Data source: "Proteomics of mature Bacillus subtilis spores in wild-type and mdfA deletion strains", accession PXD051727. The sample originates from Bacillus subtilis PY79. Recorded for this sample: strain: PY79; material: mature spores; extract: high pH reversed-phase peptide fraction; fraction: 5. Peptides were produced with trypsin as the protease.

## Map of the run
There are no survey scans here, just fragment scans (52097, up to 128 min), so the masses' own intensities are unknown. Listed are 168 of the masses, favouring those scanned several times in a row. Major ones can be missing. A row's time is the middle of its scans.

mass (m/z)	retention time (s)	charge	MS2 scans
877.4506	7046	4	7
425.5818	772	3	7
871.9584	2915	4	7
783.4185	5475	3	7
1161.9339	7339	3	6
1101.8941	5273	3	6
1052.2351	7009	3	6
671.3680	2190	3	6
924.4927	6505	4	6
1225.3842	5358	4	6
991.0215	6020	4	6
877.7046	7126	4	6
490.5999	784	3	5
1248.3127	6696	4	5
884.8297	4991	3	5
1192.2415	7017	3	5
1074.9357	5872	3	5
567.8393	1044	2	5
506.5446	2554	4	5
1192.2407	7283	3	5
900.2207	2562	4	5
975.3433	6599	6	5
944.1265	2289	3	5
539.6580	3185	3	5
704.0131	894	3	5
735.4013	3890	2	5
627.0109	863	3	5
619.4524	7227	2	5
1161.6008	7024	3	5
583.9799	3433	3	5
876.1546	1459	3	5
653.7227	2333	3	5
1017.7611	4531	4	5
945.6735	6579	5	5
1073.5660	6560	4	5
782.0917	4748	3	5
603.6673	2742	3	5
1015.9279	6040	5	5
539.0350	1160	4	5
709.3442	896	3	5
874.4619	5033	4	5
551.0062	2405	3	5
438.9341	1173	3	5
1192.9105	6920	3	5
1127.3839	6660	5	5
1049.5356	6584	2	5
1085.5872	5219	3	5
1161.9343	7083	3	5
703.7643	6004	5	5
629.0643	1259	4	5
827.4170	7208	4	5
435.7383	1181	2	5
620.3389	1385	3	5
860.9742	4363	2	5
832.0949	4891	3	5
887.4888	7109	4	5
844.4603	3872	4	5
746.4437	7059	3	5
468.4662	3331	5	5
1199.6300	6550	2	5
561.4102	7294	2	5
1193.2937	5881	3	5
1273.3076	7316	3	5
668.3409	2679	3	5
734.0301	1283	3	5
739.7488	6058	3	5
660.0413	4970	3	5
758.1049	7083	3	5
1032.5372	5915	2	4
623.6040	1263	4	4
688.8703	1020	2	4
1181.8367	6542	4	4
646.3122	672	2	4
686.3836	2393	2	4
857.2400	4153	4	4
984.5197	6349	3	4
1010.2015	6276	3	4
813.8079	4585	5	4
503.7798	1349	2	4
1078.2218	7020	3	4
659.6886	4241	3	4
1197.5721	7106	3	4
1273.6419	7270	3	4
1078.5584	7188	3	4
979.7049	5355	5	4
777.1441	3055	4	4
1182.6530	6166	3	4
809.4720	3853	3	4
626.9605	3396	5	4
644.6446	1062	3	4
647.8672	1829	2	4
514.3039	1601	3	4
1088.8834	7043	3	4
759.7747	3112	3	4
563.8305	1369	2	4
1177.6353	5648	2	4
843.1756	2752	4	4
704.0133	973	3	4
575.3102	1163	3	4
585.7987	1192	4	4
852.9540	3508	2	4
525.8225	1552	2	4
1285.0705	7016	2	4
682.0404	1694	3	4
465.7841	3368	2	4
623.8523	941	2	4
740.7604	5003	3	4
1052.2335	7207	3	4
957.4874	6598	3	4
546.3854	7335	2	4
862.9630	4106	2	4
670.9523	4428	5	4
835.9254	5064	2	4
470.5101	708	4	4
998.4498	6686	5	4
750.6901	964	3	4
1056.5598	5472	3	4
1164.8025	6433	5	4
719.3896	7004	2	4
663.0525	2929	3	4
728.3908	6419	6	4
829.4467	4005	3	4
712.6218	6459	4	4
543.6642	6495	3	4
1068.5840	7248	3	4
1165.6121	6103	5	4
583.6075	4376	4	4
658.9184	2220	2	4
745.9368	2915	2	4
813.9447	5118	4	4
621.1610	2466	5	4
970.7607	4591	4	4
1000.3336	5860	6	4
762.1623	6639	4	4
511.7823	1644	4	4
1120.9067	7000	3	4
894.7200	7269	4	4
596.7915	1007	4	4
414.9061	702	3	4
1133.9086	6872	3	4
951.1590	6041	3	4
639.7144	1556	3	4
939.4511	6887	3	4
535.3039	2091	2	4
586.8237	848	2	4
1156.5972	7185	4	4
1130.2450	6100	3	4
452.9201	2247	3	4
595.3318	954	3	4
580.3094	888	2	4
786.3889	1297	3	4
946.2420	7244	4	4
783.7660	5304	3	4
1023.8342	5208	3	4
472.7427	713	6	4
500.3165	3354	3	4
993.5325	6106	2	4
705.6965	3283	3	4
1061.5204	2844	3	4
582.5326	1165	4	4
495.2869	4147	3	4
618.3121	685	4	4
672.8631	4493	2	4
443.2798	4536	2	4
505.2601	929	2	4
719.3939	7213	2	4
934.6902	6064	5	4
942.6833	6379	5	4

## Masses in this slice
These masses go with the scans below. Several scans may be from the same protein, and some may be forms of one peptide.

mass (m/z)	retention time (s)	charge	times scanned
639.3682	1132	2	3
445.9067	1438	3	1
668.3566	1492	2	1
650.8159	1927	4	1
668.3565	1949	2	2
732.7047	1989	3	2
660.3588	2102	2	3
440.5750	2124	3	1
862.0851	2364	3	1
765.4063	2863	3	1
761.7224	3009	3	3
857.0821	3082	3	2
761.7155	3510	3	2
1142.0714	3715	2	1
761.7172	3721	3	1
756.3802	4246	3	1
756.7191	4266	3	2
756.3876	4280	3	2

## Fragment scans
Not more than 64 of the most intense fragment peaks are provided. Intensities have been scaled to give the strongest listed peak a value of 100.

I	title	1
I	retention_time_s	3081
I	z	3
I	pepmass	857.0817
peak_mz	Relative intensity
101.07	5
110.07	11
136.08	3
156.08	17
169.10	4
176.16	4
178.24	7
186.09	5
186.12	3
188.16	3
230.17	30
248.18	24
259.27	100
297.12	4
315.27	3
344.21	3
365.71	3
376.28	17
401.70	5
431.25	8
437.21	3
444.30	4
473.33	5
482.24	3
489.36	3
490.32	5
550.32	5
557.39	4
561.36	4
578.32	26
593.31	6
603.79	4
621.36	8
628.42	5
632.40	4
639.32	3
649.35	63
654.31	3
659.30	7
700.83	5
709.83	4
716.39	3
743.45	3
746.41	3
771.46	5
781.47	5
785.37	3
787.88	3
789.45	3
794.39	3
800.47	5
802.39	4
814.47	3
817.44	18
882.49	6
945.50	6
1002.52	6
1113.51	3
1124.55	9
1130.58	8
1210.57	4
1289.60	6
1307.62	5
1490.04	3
Possible identities:
* (tmt)-NSFAPAQGQMPPTQGGMGQQGLH as its M+1 isotope (0.99)
Source protein: Spore coat protein F-like protein YhcQ (yhcQ, P54601)
Explained peaks: imm(Q) at 101.07, imm(H) at 110.07, y1 at 156.08, intact tag at 230.17, b1 at 344.21, b2 at 431.25, y4-NH3 at 437.21, int(PAQGQ) at 482.24, a3 at 550.32, b3 at 578.32, a4 at 621.36, y6 at 639.32, b4 at 649.35, y13^2 at 654.31, b5 at 746.41, a6 at 789.45, b6 at 817.44, b7 at 945.50, b8 at 1002.52, y11 at 1113.51, b9 at 1130.58, y12 at 1210.57, y13-H2O at 1289.60, y13 at 1307.62

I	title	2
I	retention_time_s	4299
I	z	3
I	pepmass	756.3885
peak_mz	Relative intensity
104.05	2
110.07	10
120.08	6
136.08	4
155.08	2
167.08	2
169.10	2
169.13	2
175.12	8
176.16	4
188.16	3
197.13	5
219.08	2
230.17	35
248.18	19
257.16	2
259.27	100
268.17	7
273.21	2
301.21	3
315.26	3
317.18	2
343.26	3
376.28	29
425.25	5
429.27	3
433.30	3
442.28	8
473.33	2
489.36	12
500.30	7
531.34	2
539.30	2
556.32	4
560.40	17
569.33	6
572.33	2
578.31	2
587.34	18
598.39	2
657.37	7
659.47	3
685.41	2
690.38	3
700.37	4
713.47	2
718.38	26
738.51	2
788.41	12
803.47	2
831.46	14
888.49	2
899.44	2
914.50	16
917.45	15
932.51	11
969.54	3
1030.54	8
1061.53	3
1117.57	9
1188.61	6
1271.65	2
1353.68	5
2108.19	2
Possible identities:
* (tmt)-AQASMLTM(ox)ASLEMTNPAVR (0.99)
Source protein: Spore coat protein F-like protein YhcQ (yhcQ, P54601)
Explained peaks: imm(M) at 104.05, y1 at 175.12, intact tag at 230.17, y2-NH3 at 257.16, int(PAV) at 268.17, a1 at 273.21, b1 at 301.21, y4-NH3 at 425.25, b2 at 429.27, y4 at 442.28, b3 at 500.30, y5-NH3 at 539.30, y5 at 556.32, b4-H2O at 569.33, b4 at 587.34, y6 at 657.37, a5 at 690.38, b5-H2O at 700.37, b5 at 718.38, y7 at 788.41, a6 at 803.47, b6 at 831.46, y8-H2O at 899.44, b7-H2O at 914.50, y8 at 917.45, b7 at 932.51, y9 at 1030.54, b8-H2O at 1061.53, y10 at 1117.57, y11 at 1188.61, y12-CH4SO at 1271.65

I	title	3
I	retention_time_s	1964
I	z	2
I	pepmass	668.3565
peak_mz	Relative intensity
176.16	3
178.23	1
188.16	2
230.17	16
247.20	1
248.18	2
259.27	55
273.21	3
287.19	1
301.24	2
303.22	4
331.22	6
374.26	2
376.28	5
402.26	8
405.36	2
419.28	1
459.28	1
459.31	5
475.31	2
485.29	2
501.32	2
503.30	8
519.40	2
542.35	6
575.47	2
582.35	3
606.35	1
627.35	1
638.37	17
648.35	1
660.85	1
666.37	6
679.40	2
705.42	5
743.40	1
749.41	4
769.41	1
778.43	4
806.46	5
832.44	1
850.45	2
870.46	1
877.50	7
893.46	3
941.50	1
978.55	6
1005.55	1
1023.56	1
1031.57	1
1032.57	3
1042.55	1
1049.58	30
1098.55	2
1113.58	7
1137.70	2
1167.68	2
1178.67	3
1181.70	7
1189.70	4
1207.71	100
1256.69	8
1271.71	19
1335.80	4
Possible identities:
* (tmt)-TATYM(ox)M(ox)K(tmt) (0.90)
Source protein: Spore coat protein F-like protein YhcQ (yhcQ, P54601)
Explained peaks: intact tag at 230.17, a1 at 303.22, b1 at 331.22, a2 at 374.26, y1 at 376.28, b2 at 402.26, y2-CH4SO at 459.31, a3 at 475.31, b3-H2O at 485.29, b3 at 503.30, y3-CH4SO at 606.35, a4 at 638.37, b4-H2O at 648.35, b4 at 666.37, b5-CH4SO at 749.41, y4-CH4SO at 769.41, y5-CH4SO at 870.46, y6-CH4SO at 941.50

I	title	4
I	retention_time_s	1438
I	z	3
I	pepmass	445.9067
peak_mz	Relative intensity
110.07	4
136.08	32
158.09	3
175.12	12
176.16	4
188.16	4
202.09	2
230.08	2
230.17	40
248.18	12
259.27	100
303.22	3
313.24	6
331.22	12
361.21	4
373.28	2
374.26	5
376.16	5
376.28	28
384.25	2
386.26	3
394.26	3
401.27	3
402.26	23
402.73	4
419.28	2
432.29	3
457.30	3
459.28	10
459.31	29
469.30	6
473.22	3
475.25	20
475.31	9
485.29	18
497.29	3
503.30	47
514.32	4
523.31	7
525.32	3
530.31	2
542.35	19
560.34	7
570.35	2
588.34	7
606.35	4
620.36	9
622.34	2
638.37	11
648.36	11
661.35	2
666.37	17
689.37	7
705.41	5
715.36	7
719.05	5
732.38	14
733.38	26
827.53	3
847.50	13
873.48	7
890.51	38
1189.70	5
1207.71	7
Same neutral mass as scan 3, in a different charge state, but 9 min earlier. Recurring here: that scan's b1, b2, b3, b4 and y1.
Possible identities:
* (tmt)-TATYM(ox)M(ox)K(tmt) (0.99)
Source protein: Spore coat protein F-like protein YhcQ (yhcQ, P54601)
Explained peaks: imm(Y) at 136.08, intact tag at 230.17, a1 at 303.22, b1 at 331.22, a2 at 374.26, y1 at 376.28, b2-H2O at 384.25, b2 at 402.26, y2-CH4SO at 459.31, a3 at 475.31, b3-H2O at 485.29, b3 at 503.30, y2 at 523.31, y3-CH4SO at 606.35, a4 at 638.37, b4-H2O at 648.36, b4 at 666.37

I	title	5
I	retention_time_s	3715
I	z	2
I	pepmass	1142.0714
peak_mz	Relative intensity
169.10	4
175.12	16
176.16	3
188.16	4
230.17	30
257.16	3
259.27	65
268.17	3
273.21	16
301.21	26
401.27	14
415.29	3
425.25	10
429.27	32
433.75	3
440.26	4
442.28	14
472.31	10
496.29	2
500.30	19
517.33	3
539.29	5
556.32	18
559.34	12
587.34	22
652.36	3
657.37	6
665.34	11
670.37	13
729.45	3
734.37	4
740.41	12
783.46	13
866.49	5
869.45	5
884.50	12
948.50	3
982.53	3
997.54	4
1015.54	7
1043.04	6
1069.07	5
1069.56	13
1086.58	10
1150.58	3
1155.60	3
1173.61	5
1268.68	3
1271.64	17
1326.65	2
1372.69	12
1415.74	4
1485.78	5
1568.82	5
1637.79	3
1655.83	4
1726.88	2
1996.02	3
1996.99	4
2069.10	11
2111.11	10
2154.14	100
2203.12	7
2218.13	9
Compared with scan 2, this peptide measures about 15.98 Da heavier. Recurring here: scan 2's b1, b2, b3, b4, y1, y4, y5 and y6. Shifted by that mass: that scan's b5 to 734.37, b7 to 948.50.
Possible identities:
* (tmt)-AQASM(ox)LTMASLEM(ox)TNPAVR (0.70)
* (tmt)-AQASM(ox)LTM(ox)ASLEMTNPAVR (0.25)
Source protein: Spore coat protein F-like protein YhcQ (yhcQ, P54601)
Explained peaks (best match): y1 at 175.12, intact tag at 230.17, y2-NH3 at 257.16, int(PAV) at 268.17, a1 at 273.21, b1 at 301.21, a2 at 401.27, y4-NH3 at 425.25, b2 at 429.27, y4 at 442.28, a3 at 472.31, b3 at 500.30, y5-NH3 at 539.29, y5 at 556.32, a4 at 559.34, b4 at 587.34, y6 at 657.37, b5-CH4SO at 670.37, b5 at 734.37, y7-CH4SO at 740.41, b6-CH4SO at 783.46, y8-CH4SO at 869.45, b7-CH4SO at 884.50, b7 at 948.50, y9-CH4SO at 982.53, b8-CH4SO at 1015.54, y10-CH4SO at 1069.56, b9-CH4SO at 1086.58, b9 at 1150.58, b10-CH4SO at 1173.61, y12-CH4SO at 1271.64, y13-CH4SO at 1372.69, b12-CH4SO at 1415.74, y14-CH4SO at 1485.78

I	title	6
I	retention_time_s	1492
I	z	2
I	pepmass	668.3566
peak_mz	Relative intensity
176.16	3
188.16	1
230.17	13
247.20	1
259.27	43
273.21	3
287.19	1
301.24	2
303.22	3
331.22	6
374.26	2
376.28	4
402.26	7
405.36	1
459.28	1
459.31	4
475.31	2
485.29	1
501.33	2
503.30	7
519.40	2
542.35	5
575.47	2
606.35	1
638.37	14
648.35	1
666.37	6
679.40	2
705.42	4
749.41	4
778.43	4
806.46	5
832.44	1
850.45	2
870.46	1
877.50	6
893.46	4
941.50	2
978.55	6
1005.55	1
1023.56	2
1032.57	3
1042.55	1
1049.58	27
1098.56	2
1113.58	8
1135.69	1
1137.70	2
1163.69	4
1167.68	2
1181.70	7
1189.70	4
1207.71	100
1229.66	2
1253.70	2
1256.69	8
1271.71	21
Same precursor as scan 3, but 8 min earlier. The peaks in common include scan 3's b1, b2, b3, b4 and y1.
Possible identities:
* (tmt)-TATYM(ox)M(ox)K(tmt) (0.90)
Source protein: Spore coat protein F-like protein YhcQ (yhcQ, P54601)
Explained peaks: intact tag at 230.17, a1 at 303.22, b1 at 331.22, a2 at 374.26, y1 at 376.28, b2 at 402.26, y2-CH4SO at 459.31, a3 at 475.31, b3-H2O at 485.29, b3 at 503.30, y3-CH4SO at 606.35, a4 at 638.37, b4-H2O at 648.35, b4 at 666.37, b5-CH4SO at 749.41, y5-CH4SO at 870.46, y6-CH4SO at 941.50

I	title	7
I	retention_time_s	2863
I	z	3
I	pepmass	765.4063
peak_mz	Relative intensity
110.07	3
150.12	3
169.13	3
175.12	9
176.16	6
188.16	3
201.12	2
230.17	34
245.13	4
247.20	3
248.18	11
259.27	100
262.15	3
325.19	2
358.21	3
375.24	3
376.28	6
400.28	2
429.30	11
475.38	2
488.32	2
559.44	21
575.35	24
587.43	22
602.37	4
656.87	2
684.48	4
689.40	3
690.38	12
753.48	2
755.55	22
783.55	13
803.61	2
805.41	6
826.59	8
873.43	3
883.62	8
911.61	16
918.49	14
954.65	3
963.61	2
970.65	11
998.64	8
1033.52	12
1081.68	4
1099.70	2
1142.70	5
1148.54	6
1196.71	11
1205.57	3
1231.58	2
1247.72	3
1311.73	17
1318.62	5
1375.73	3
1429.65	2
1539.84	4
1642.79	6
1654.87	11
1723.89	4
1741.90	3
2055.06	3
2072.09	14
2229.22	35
Possible identities:
* (tmt)-K(tmt)PVQSM(ox)N(deam)DIDDSIISR as its M+1 isotope (0.90)
Source protein: Spore coat protein F-like protein YhcQ (yhcQ, P54601)
Explained peaks: y1 at 175.12, intact tag at 230.17, y2-NH3 at 245.13, y2 at 262.15, int(PVQ) at 325.19, y3-NH3 at 358.21, y3 at 375.24, y4 at 488.32, a1 at 559.44, y5 at 575.35, b1 at 587.43, b2 at 684.48, y6 at 690.38, a3 at 755.55, b3 at 783.55, y7 at 805.41, a4 at 883.62, b4 at 911.61, y8 at 918.49, a5 at 970.65, b5 at 998.64, y9 at 1033.52, b6-CH4SO at 1081.68, y10 at 1148.54, b7-CH4SO at 1196.71, y11-CH4SO at 1231.58, b8-CH4SO at 1311.73, y12-CH4SO at 1318.62, b8 at 1375.73, b10-CH4SO at 1539.84, y15-CH4SO at 1642.79, b11-CH4SO at 1654.87, b12-CH4SO at 1741.90

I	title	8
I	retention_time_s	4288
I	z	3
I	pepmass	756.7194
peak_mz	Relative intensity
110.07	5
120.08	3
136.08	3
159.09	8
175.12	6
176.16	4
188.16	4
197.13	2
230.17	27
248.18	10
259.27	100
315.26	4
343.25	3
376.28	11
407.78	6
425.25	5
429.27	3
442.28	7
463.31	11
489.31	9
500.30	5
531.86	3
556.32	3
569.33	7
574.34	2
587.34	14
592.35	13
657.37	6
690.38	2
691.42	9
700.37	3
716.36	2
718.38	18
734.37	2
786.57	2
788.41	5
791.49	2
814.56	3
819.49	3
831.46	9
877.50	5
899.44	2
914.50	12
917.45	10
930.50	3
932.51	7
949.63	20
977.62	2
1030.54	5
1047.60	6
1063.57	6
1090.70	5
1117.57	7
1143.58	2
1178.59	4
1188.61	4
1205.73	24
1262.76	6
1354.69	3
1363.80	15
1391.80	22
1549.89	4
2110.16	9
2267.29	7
Possible identities:
* (tmt)-AQASMLTM(ox)ASLEMTNPAVR as its M+1 isotope (0.99)
Source protein: Spore coat protein F-like protein YhcQ (yhcQ, P54601)
Explained peaks: y1 at 175.12, intact tag at 230.17, y4-NH3 at 425.25, b2 at 429.27, y4 at 442.28, b3 at 500.30, y5 at 556.32, b4-H2O at 569.33, b4 at 587.34, y6 at 657.37, a5 at 690.38, b5-H2O at 700.37, b5 at 718.38, y7 at 788.41, b6 at 831.46, y8-H2O at 899.44, b7-H2O at 914.50, y8 at 917.45, b7 at 932.51, y9 at 1030.54, y10 at 1117.57, y11 at 1188.61

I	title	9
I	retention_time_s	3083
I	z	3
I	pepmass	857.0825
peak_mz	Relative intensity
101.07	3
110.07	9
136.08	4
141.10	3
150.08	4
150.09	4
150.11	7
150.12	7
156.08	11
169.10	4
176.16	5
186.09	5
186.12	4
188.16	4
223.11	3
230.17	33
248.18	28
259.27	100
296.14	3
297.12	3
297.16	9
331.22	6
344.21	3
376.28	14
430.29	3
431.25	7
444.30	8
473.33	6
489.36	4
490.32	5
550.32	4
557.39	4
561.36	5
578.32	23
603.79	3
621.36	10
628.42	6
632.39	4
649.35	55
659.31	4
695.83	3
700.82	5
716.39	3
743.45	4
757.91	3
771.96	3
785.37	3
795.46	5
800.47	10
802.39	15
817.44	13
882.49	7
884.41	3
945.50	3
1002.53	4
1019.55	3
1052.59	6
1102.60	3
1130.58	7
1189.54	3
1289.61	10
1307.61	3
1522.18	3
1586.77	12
Possible identities:
* (tmt)-NSFAPAQGQMPPTQGGMGQQGLH as its M+1 isotope (0.99)
Source protein: Spore coat protein F-like protein YhcQ (yhcQ, P54601)
Explained peaks: imm(Q) at 101.07, imm(H) at 110.07, y1 at 156.08, intact tag at 230.17, int(PAQ) at 297.16, b1 at 344.21, b2 at 431.25, a3 at 550.32, b3 at 578.32, a4 at 621.36, b4 at 649.35, b6 at 817.44, y9 at 884.41, b7 at 945.50, b8 at 1002.53, b9 at 1130.58, y13-H2O at 1289.61, y13 at 1307.61

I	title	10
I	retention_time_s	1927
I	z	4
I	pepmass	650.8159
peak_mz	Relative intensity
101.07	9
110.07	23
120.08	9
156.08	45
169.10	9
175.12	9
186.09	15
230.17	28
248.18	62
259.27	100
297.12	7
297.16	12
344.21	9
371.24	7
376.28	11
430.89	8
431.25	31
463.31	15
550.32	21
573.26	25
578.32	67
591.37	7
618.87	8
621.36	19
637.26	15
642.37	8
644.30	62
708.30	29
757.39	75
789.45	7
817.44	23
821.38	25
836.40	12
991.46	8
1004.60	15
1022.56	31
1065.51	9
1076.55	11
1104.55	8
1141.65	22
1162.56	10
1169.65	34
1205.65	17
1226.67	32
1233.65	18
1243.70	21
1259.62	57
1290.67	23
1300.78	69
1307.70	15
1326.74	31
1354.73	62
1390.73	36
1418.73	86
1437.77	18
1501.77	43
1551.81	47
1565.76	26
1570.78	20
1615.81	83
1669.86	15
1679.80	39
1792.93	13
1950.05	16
Possible identities:
* (tmt)-NSFAPAQGQM(ox)PPTQGGM(ox)GQQGLH (0.60)
Source protein: Spore coat protein F-like protein YhcQ (yhcQ, P54601), if the peptide is right
Explained peaks: imm(Q) at 101.07, imm(H) at 110.07, imm(F) at 120.08, y1 at 156.08, intact tag at 230.17, b1 at 344.21, b2 at 431.25, a3 at 550.32, b3 at 578.32, a6 at 789.45, b6 at 817.44, y9-CH4SO at 836.40, y11-CH4SO at 1065.51, y12-CH4SO at 1162.56, y13-CH4SO at 1259.62

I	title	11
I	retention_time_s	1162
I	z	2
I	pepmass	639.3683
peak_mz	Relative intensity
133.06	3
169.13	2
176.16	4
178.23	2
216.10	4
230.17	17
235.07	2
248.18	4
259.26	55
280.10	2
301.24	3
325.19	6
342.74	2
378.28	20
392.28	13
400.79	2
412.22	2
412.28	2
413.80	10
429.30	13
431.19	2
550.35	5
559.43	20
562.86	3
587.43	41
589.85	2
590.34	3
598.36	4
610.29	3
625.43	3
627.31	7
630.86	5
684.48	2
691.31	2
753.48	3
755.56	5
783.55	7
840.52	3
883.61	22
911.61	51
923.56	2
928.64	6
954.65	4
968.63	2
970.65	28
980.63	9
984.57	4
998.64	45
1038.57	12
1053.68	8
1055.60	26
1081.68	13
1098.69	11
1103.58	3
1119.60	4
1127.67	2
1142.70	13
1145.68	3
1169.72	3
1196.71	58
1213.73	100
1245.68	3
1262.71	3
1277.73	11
Possible identities:
* (tmt)-K(tmt)PVQSM(ox)N (0.99)
Source protein: Spore coat protein F-like protein YhcQ (yhcQ, P54601)
Explained peaks: y1 at 133.06, y2-CH4SO at 216.10, intact tag at 230.17, y2 at 280.10, int(PVQ) at 325.19, int(PVQS) at 412.22, y4-CH4SO at 431.19, a1 at 559.43, b1 at 587.43, y6-CH4SO at 627.31, p-NH3^2 at 630.86, b2 at 684.48, y6 at 691.31, a3 at 755.56, b3 at 783.55, a4 at 883.61, b4 at 911.61, a5 at 970.65, b5-H2O at 980.63, b5 at 998.64, b6-CH4SO at 1081.68, b6-H2O at 1127.67, b6 at 1145.68, p at 1277.73

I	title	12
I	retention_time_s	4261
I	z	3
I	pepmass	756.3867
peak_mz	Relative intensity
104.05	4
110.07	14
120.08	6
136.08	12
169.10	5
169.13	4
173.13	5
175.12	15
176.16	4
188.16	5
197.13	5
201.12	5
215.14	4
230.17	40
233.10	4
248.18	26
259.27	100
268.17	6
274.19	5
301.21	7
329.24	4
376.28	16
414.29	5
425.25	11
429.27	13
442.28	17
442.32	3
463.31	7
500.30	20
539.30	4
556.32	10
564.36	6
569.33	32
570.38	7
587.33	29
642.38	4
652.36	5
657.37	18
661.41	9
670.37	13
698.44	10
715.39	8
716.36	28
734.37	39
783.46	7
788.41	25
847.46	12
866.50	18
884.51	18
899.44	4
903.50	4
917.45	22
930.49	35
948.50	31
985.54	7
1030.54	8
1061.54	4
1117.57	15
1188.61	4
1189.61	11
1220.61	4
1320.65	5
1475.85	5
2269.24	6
Same precursor as scan 2. A modification may sit on another residue here, which would move the fragments between the two sites. The peaks in common include that scan's y4, y5, y6, y7, y8, y9, y10 and y11.
Possible identities:
* (tmt)-AQASM(ox)LTMASLEMTNPAVR (0.99)
Source protein: Spore coat protein F-like protein YhcQ (yhcQ, P54601)
Explained peaks: imm(M) at 104.05, int(PA) at 169.10, int(SL-CO) at 173.13, y1 at 175.12, int(LT-H2O) at 197.13, int(SL) at 201.12, int(LT) at 215.14, intact tag at 230.17, int(TM) at 233.10, int(PAV) at 268.17, y2 at 274.19, b1 at 301.21, y4-NH3 at 425.25, b2 at 429.27, y4 at 442.28, b3 at 500.30, y5-NH3 at 539.30, y5 at 556.32, b4-H2O at 569.33, b4 at 587.33, y6 at 657.37, b5-CH4SO at 670.37, b5-H2O at 716.36, b5 at 734.37, b6-CH4SO at 783.46, y7 at 788.41, b6 at 847.46, b7-CH4SO at 884.51, y8-H2O at 899.44, y8 at 917.45, b7-H2O at 930.49, b7 at 948.50, y9 at 1030.54, b8-H2O at 1061.54, y10 at 1117.57, y11 at 1188.61

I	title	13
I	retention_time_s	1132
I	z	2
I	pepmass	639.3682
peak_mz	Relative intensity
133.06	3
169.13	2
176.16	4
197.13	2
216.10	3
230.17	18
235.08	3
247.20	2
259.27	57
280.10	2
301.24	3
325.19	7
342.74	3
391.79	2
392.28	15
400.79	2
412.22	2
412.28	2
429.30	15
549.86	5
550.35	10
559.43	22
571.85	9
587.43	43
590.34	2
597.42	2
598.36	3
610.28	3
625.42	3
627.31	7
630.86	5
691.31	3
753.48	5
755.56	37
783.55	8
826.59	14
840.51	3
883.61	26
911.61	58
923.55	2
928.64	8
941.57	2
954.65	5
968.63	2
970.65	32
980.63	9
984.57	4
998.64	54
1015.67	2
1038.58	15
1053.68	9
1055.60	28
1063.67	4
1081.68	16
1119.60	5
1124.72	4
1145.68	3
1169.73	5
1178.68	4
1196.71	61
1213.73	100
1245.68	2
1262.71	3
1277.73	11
Same precursor as scan 11. Recurring here: that scan's b1, b3, b4, b5, b6, y1, y2 and y6.
Possible identities:
* (tmt)-K(tmt)PVQSM(ox)N (0.98)
Source protein: Spore coat protein F-like protein YhcQ (yhcQ, P54601)
Explained peaks: y1 at 133.06, y2-CH4SO at 216.10, intact tag at 230.17, y2 at 280.10, int(PVQ) at 325.19, int(PVQS) at 412.22, a1 at 559.43, b1 at 587.43, y6-CH4SO at 627.31, p-NH3^2 at 630.86, y6 at 691.31, a3 at 755.56, b3 at 783.55, a4 at 883.61, b4 at 911.61, a5 at 970.65, b5-H2O at 980.63, b5 at 998.64, b6-CH4SO at 1081.68, b6 at 1145.68, p at 1277.73

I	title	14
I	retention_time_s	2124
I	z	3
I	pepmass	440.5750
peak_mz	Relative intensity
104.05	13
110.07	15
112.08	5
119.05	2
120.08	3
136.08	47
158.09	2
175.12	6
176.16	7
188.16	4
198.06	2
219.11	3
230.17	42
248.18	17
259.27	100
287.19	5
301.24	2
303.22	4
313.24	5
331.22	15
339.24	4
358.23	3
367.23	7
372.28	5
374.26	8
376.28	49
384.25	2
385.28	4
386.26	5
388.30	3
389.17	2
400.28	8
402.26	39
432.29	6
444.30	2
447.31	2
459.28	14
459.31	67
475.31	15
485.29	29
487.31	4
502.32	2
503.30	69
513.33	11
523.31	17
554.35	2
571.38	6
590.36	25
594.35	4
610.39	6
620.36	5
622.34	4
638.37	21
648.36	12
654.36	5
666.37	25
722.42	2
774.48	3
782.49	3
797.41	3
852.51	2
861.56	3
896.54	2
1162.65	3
Compared with scan 4, the neutral mass is about 16.00 Da lighter. Shared peaks include scan 4's b1, b2, b3, b4, y1 and y2.
Possible identities:
* (tmt)-TATYMM(ox)K(tmt) (0.99)
Source protein: Spore coat protein F-like protein YhcQ (yhcQ, P54601)
Explained peaks: imm(M) at 104.05, imm(Y) at 136.08, intact tag at 230.17, a1 at 303.22, b1 at 331.22, a2 at 374.26, y1 at 376.28, b2-H2O at 384.25, b2 at 402.26, y2-CH4SO at 459.31, a3 at 475.31, b3-H2O at 485.29, b3 at 503.30, y2 at 523.31, y3-CH4SO at 590.36, a4 at 638.37, b4-H2O at 648.36, y3 at 654.36, b4 at 666.37, b5 at 797.41

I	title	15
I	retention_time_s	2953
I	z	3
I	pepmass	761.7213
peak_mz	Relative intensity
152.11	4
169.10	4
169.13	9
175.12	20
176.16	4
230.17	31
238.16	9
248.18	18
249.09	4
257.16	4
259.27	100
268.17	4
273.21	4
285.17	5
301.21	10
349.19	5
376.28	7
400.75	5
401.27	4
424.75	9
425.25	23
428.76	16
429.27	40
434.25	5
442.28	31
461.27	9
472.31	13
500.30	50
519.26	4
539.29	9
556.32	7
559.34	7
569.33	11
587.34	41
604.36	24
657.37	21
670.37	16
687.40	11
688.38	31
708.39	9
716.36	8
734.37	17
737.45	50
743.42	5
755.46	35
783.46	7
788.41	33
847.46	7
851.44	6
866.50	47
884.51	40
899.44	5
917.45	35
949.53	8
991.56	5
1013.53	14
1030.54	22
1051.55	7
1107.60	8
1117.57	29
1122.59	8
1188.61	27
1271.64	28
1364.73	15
Against scan 2, the neutral mass is about 16.00 Da heavier. The peaks in common include that scan's y4, y5, y6, y7, y8, y9, y10 and y11. Moved by the same mass: scan 2's b5 to 734.37.
Possible identities:
* (tmt)-AQASM(ox)LTM(ox)ASLEMTNPAVR (0.90)
Source protein: Spore coat protein F-like protein YhcQ (yhcQ, P54601)
Explained peaks: int(PA) at 169.10, y1 at 175.12, intact tag at 230.17, int(TM(ox)) at 249.09, y2-NH3 at 257.16, int(PAV) at 268.17, a1 at 273.21, b1 at 301.21, a2 at 401.27, y4-NH3 at 425.25, b2 at 429.27, y4 at 442.28, a3 at 472.31, b3 at 500.30, y5-NH3 at 539.29, y5 at 556.32, a4 at 559.34, b4-H2O at 569.33, b4 at 587.34, y6 at 657.37, b5-CH4SO at 670.37, b5-H2O at 716.36, b5 at 734.37, b6-CH4SO at 783.46, y7 at 788.41, b7-CH4SO at 884.51, y8-H2O at 899.44, y8 at 917.45, y9 at 1030.54, y10 at 1117.57, y11 at 1188.61, y12-CH4SO at 1271.64

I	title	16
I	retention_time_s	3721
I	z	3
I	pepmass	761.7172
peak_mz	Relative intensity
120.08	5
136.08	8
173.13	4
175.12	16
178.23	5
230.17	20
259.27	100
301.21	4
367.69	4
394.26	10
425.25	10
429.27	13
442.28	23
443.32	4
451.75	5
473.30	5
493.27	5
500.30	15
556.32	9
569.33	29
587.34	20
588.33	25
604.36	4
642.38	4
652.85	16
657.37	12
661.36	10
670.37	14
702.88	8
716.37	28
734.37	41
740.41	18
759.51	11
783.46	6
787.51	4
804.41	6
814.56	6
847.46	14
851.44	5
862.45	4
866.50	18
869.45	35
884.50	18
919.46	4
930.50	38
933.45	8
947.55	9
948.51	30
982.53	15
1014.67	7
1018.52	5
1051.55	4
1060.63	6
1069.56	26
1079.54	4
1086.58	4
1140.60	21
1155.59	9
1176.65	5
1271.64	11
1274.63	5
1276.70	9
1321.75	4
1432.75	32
Same precursor as scan 15, but 13 min later. A modification may sit on another residue here, which would move the fragments between the two sites. Recurring here: scan 15's b2, b3, b4, b5, y1, y4, y5 and y6.
Possible identities:
* (tmt)-AQASM(ox)LTMASLEM(ox)TNPAVR (0.99)
Source protein: Spore coat protein F-like protein YhcQ (yhcQ, P54601)
Explained peaks: y1 at 175.12, intact tag at 230.17, b1 at 301.21, y4-NH3 at 425.25, b2 at 429.27, y4 at 442.28, b3 at 500.30, y5 at 556.32, b4-H2O at 569.33, b4 at 587.34, y6 at 657.37, b5-CH4SO at 670.37, b5-H2O at 716.37, b5 at 734.37, y7-CH4SO at 740.41, b6-CH4SO at 783.46, y7 at 804.41, b6 at 847.46, y8-CH4SO at 869.45, b7-CH4SO at 884.50, b7-H2O at 930.50, y8 at 933.45, b7 at 948.51, y9-CH4SO at 982.53, a8 at 1051.55, y10-CH4SO at 1069.56, b8 at 1079.54, b9-CH4SO at 1086.58, y11-CH4SO at 1140.60, y12-CH4SO at 1271.64

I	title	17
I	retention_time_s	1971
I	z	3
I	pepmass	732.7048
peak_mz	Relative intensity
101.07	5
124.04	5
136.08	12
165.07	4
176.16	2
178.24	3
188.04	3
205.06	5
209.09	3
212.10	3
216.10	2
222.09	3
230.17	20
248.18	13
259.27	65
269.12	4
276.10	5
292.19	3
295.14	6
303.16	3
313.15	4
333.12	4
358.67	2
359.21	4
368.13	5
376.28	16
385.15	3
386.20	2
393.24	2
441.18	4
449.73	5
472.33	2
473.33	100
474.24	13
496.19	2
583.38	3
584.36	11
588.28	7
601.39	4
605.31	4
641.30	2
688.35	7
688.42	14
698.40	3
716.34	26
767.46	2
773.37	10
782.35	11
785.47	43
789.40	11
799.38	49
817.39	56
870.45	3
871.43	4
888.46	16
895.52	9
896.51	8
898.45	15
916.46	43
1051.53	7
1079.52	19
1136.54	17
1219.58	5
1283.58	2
Possible identities:
* (tmt)-EDNQTVYGM(ox)QPSQPK(tmt) (0.99)
Source protein: Spore coat protein F-like protein YhcQ (yhcQ, P54601)
Explained peaks: imm(Q) at 101.07, imm(Y) at 136.08, int(GM(ox)) at 205.06, int(SQ) at 216.10, intact tag at 230.17, int(M(ox)Q) at 276.10, int(QPS-H2O) at 295.14, int(QPS) at 313.15, int(GM(ox)Q) at 333.12, b1 at 359.21, int(YGM(ox)) at 368.13, y1 at 376.28, y5^2 at 393.24, y2 at 473.33, b2 at 474.24, int(YGM(ox)Q) at 496.19, y3-H2O at 583.38, y3-NH3 at 584.36, b3 at 588.28, y3 at 601.39, a4 at 688.35, y4 at 688.42, b4 at 716.34, y5-H2O at 767.46, y5 at 785.47, a5 at 789.40, b5-H2O at 799.38, b5 at 817.39, a6 at 888.46, y6-H2O at 895.52, y6-NH3 at 896.51, b6-H2O at 898.45, b6 at 916.46, a7 at 1051.53, b7 at 1079.52, b8 at 1136.54, b9-CH4SO at 1219.58, b9 at 1283.58

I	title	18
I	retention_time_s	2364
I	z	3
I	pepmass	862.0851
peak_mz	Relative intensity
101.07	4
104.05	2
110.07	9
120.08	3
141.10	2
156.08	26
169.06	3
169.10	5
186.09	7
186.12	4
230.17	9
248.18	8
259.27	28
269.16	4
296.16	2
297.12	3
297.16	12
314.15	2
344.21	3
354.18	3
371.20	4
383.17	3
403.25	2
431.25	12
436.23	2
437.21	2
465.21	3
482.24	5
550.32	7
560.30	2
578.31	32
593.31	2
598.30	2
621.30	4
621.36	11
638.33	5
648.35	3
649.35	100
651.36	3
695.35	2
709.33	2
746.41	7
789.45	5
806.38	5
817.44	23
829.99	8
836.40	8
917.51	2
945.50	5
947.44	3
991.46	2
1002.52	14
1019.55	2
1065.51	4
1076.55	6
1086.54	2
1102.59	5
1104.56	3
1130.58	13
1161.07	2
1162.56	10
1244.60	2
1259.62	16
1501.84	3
Possible identities:
* (tmt)-NSFAPAQGQMPPTQGGM(ox)GQQGLH (0.70)
* (tmt)-NSFAPAQGQM(ox)PPTQGGMGQQGLH (0.20)
Source protein: Spore coat protein F-like protein YhcQ (yhcQ, P54601)
Explained peaks (best match): imm(Q) at 101.07, imm(M) at 104.05, imm(H) at 110.07, imm(F) at 120.08, int(AP-CO) at 141.10, y1 at 156.08, int(AP) at 169.10, int(QG) at 186.09, intact tag at 230.17, y2 at 269.16, int(PPT) at 296.16, int(PAQ) at 297.16, int(QGQ) at 314.15, b1 at 344.21, int(PAQG) at 354.18, a2 at 403.25, b2 at 431.25, y4-H2O at 436.23, y4-NH3 at 437.21, int(PAQGQ) at 482.24, a3 at 550.32, b3-H2O at 560.30, b3 at 578.31, a4 at 621.36, b4 at 649.35, b5 at 746.41, a6 at 789.45, b6 at 817.44, y9-CH4SO at 836.40, a7 at 917.51, b7 at 945.50, b8 at 1002.52, y11-CH4SO at 1065.51, a9 at 1102.59, b9 at 1130.58, y12-CH4SO at 1162.56, b10-NH3 at 1244.60, y13-CH4SO at 1259.62

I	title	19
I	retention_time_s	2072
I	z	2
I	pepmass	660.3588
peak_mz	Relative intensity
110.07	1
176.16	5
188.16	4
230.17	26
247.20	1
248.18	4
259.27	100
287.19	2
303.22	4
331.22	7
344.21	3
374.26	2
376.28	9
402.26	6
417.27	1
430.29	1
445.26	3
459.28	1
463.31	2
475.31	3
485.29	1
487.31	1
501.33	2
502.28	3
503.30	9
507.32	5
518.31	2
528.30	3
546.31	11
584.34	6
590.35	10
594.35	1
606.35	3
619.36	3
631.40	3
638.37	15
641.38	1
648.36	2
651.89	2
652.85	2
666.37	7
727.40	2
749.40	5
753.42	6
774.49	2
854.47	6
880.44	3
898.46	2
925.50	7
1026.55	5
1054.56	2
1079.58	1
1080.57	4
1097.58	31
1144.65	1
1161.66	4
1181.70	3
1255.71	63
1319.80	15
Same neutral mass as scan 14, in a different charge state. A modification may sit on another residue here, which would move the fragments between the two sites. Recurring here: scan 14's b1, b2, b3, b4 and y1.
Possible identities:
* (tmt)-TATYM(ox)MK(tmt) (0.90)
Source protein: Spore coat protein F-like protein YhcQ (yhcQ, P54601)
Explained peaks: intact tag at 230.17, a1 at 303.22, b1 at 331.22, a2 at 374.26, y1 at 376.28, b2 at 402.26, a3 at 475.31, b3-H2O at 485.29, b3 at 503.30, y2 at 507.32, y3-CH4SO at 590.35, a4 at 638.37, b4-H2O at 648.36, b4 at 666.37, b5-CH4SO at 749.40, y4-CH4SO at 753.42, y5-CH4SO at 854.47, b6-CH4SO at 880.44, y6-CH4SO at 925.50

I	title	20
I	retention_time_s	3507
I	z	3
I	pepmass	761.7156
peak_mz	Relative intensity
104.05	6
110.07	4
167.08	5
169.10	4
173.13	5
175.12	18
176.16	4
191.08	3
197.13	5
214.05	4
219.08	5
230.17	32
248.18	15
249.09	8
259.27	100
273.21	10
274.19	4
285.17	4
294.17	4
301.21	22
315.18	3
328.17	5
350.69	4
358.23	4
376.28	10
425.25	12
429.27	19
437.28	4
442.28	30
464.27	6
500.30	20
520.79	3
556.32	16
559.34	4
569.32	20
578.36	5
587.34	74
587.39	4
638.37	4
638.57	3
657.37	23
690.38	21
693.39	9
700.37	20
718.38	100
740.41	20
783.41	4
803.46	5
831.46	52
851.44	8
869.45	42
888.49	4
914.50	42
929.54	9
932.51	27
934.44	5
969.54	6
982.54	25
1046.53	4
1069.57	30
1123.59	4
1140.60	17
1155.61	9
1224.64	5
Same precursor as scan 16, but 4 min earlier. A modification may sit on another residue here, which would move the fragments between the two sites. Shared peaks include that scan's b1, b2, b3, b4, y1, y4, y5 and y6.
Possible identities:
* (tmt)-AQASMLTM(ox)ASLEM(ox)TNPAVR (0.99)
Source protein: Spore coat protein F-like protein YhcQ (yhcQ, P54601)
Explained peaks: imm(M) at 104.05, int(PA) at 169.10, y1 at 175.12, int(SM-CO) at 191.08, int(SM) at 219.08, intact tag at 230.17, int(TM(ox)) at 249.09, a1 at 273.21, y2 at 274.19, b1 at 301.21, y4-NH3 at 425.25, b2 at 429.27, y4 at 442.28, b3 at 500.30, y5 at 556.32, a4 at 559.34, b4-H2O at 569.32, b4 at 587.34, y6 at 657.37, a5 at 690.38, b5-H2O at 700.37, b5 at 718.38, y7-CH4SO at 740.41, a6 at 803.46, b6 at 831.46, y8-CH4SO at 869.45, b7-H2O at 914.50, b7 at 932.51, y9-CH4SO at 982.54, y9 at 1046.53, y10-CH4SO at 1069.57, y11-CH4SO at 1140.60

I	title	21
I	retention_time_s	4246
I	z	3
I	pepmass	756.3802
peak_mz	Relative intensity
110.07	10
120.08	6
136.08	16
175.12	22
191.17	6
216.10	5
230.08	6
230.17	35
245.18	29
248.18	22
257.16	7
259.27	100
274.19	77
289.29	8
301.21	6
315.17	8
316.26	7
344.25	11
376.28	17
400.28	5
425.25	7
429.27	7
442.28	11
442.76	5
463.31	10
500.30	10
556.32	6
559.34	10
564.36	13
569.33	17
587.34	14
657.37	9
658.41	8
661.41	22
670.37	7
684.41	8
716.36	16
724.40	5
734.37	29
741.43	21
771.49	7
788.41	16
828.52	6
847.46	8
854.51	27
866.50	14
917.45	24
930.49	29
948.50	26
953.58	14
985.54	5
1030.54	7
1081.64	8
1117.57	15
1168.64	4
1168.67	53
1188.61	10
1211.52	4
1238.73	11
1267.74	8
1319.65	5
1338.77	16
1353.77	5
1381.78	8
The same precursor as scan 12 and at about the same time. Shared peaks include that scan's y4, y5, y6, y7, y8, y9, y10 and y11.
Possible identities:
* (tmt)-AQASM(ox)LTMASLEMTNPAVR (0.90)
Source protein: Spore coat protein F-like protein YhcQ (yhcQ, P54601)
Explained peaks: y1 at 175.12, intact tag at 230.17, y2-NH3 at 257.16, y2 at 274.19, b1 at 301.21, y4-NH3 at 425.25, b2 at 429.27, y4 at 442.28, b3 at 500.30, y5 at 556.32, a4 at 559.34, b4-H2O at 569.33, b4 at 587.34, y6 at 657.37, b5-CH4SO at 670.37, b5-H2O at 716.36, b5 at 734.37, y7 at 788.41, b6 at 847.46, y8 at 917.45, b7-H2O at 930.49, b7 at 948.50, y9 at 1030.54, y10 at 1117.57, y11 at 1188.61, y12 at 1319.65

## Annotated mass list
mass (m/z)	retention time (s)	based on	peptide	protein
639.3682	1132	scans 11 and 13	(tmt)-K(tmt)PVQSM(ox)N	yhcQ
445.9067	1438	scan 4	(tmt)-TATYM(ox)M(ox)K(tmt)	yhcQ
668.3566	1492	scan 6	(tmt)-TATYM(ox)M(ox)K(tmt)	yhcQ
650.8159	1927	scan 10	(tmt)-NSFAPAQGQM(ox)PPTQGGM(ox)GQQGLH (uncertain)	yhcQ, if the peptide is right
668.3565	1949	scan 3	(tmt)-TATYM(ox)M(ox)K(tmt)	yhcQ
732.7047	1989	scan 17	(tmt)-EDNQTVYGM(ox)QPSQPK(tmt)	yhcQ
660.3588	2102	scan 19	(tmt)-TATYM(ox)MK(tmt)	yhcQ
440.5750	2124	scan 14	(tmt)-TATYMM(ox)K(tmt)	yhcQ
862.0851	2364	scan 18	(tmt)-NSFAPAQGQMPPTQGGM(ox)GQQGLH (site uncertain)	yhcQ
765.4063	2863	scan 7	(tmt)-K(tmt)PVQSM(ox)N(deam)DIDDSIISR as its M+1 isotope	yhcQ
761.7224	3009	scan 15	(tmt)-AQASM(ox)LTM(ox)ASLEMTNPAVR	yhcQ
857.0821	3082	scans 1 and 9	(tmt)-NSFAPAQGQMPPTQGGMGQQGLH as its M+1 isotope	yhcQ
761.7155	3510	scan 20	(tmt)-AQASMLTM(ox)ASLEM(ox)TNPAVR	yhcQ
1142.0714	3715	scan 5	(tmt)-AQASM(ox)LTMASLEM(ox)TNPAVR (site uncertain)	yhcQ
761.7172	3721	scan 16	(tmt)-AQASM(ox)LTMASLEM(ox)TNPAVR	yhcQ
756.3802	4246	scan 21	(tmt)-AQASM(ox)LTMASLEMTNPAVR	yhcQ
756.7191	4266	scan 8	(tmt)-AQASMLTM(ox)ASLEMTNPAVR as its M+1 isotope	yhcQ
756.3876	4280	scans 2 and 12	(tmt)-AQASM(ox)LTMASLEMTNPAVR	yhcQ

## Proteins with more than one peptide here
- Scans 1, 2, 3, 4, 5, 6, 7, 8, 9, 11, 12, 13, 14, 15, 16, 17, 18, 19, 20 and 21: 6 peptides of Spore coat protein F-like protein YhcQ (yhcQ, P54601). These scans cover residues 90-127, 135-153 and 195-217 of its 217 residues. Scan 10 may belong here too.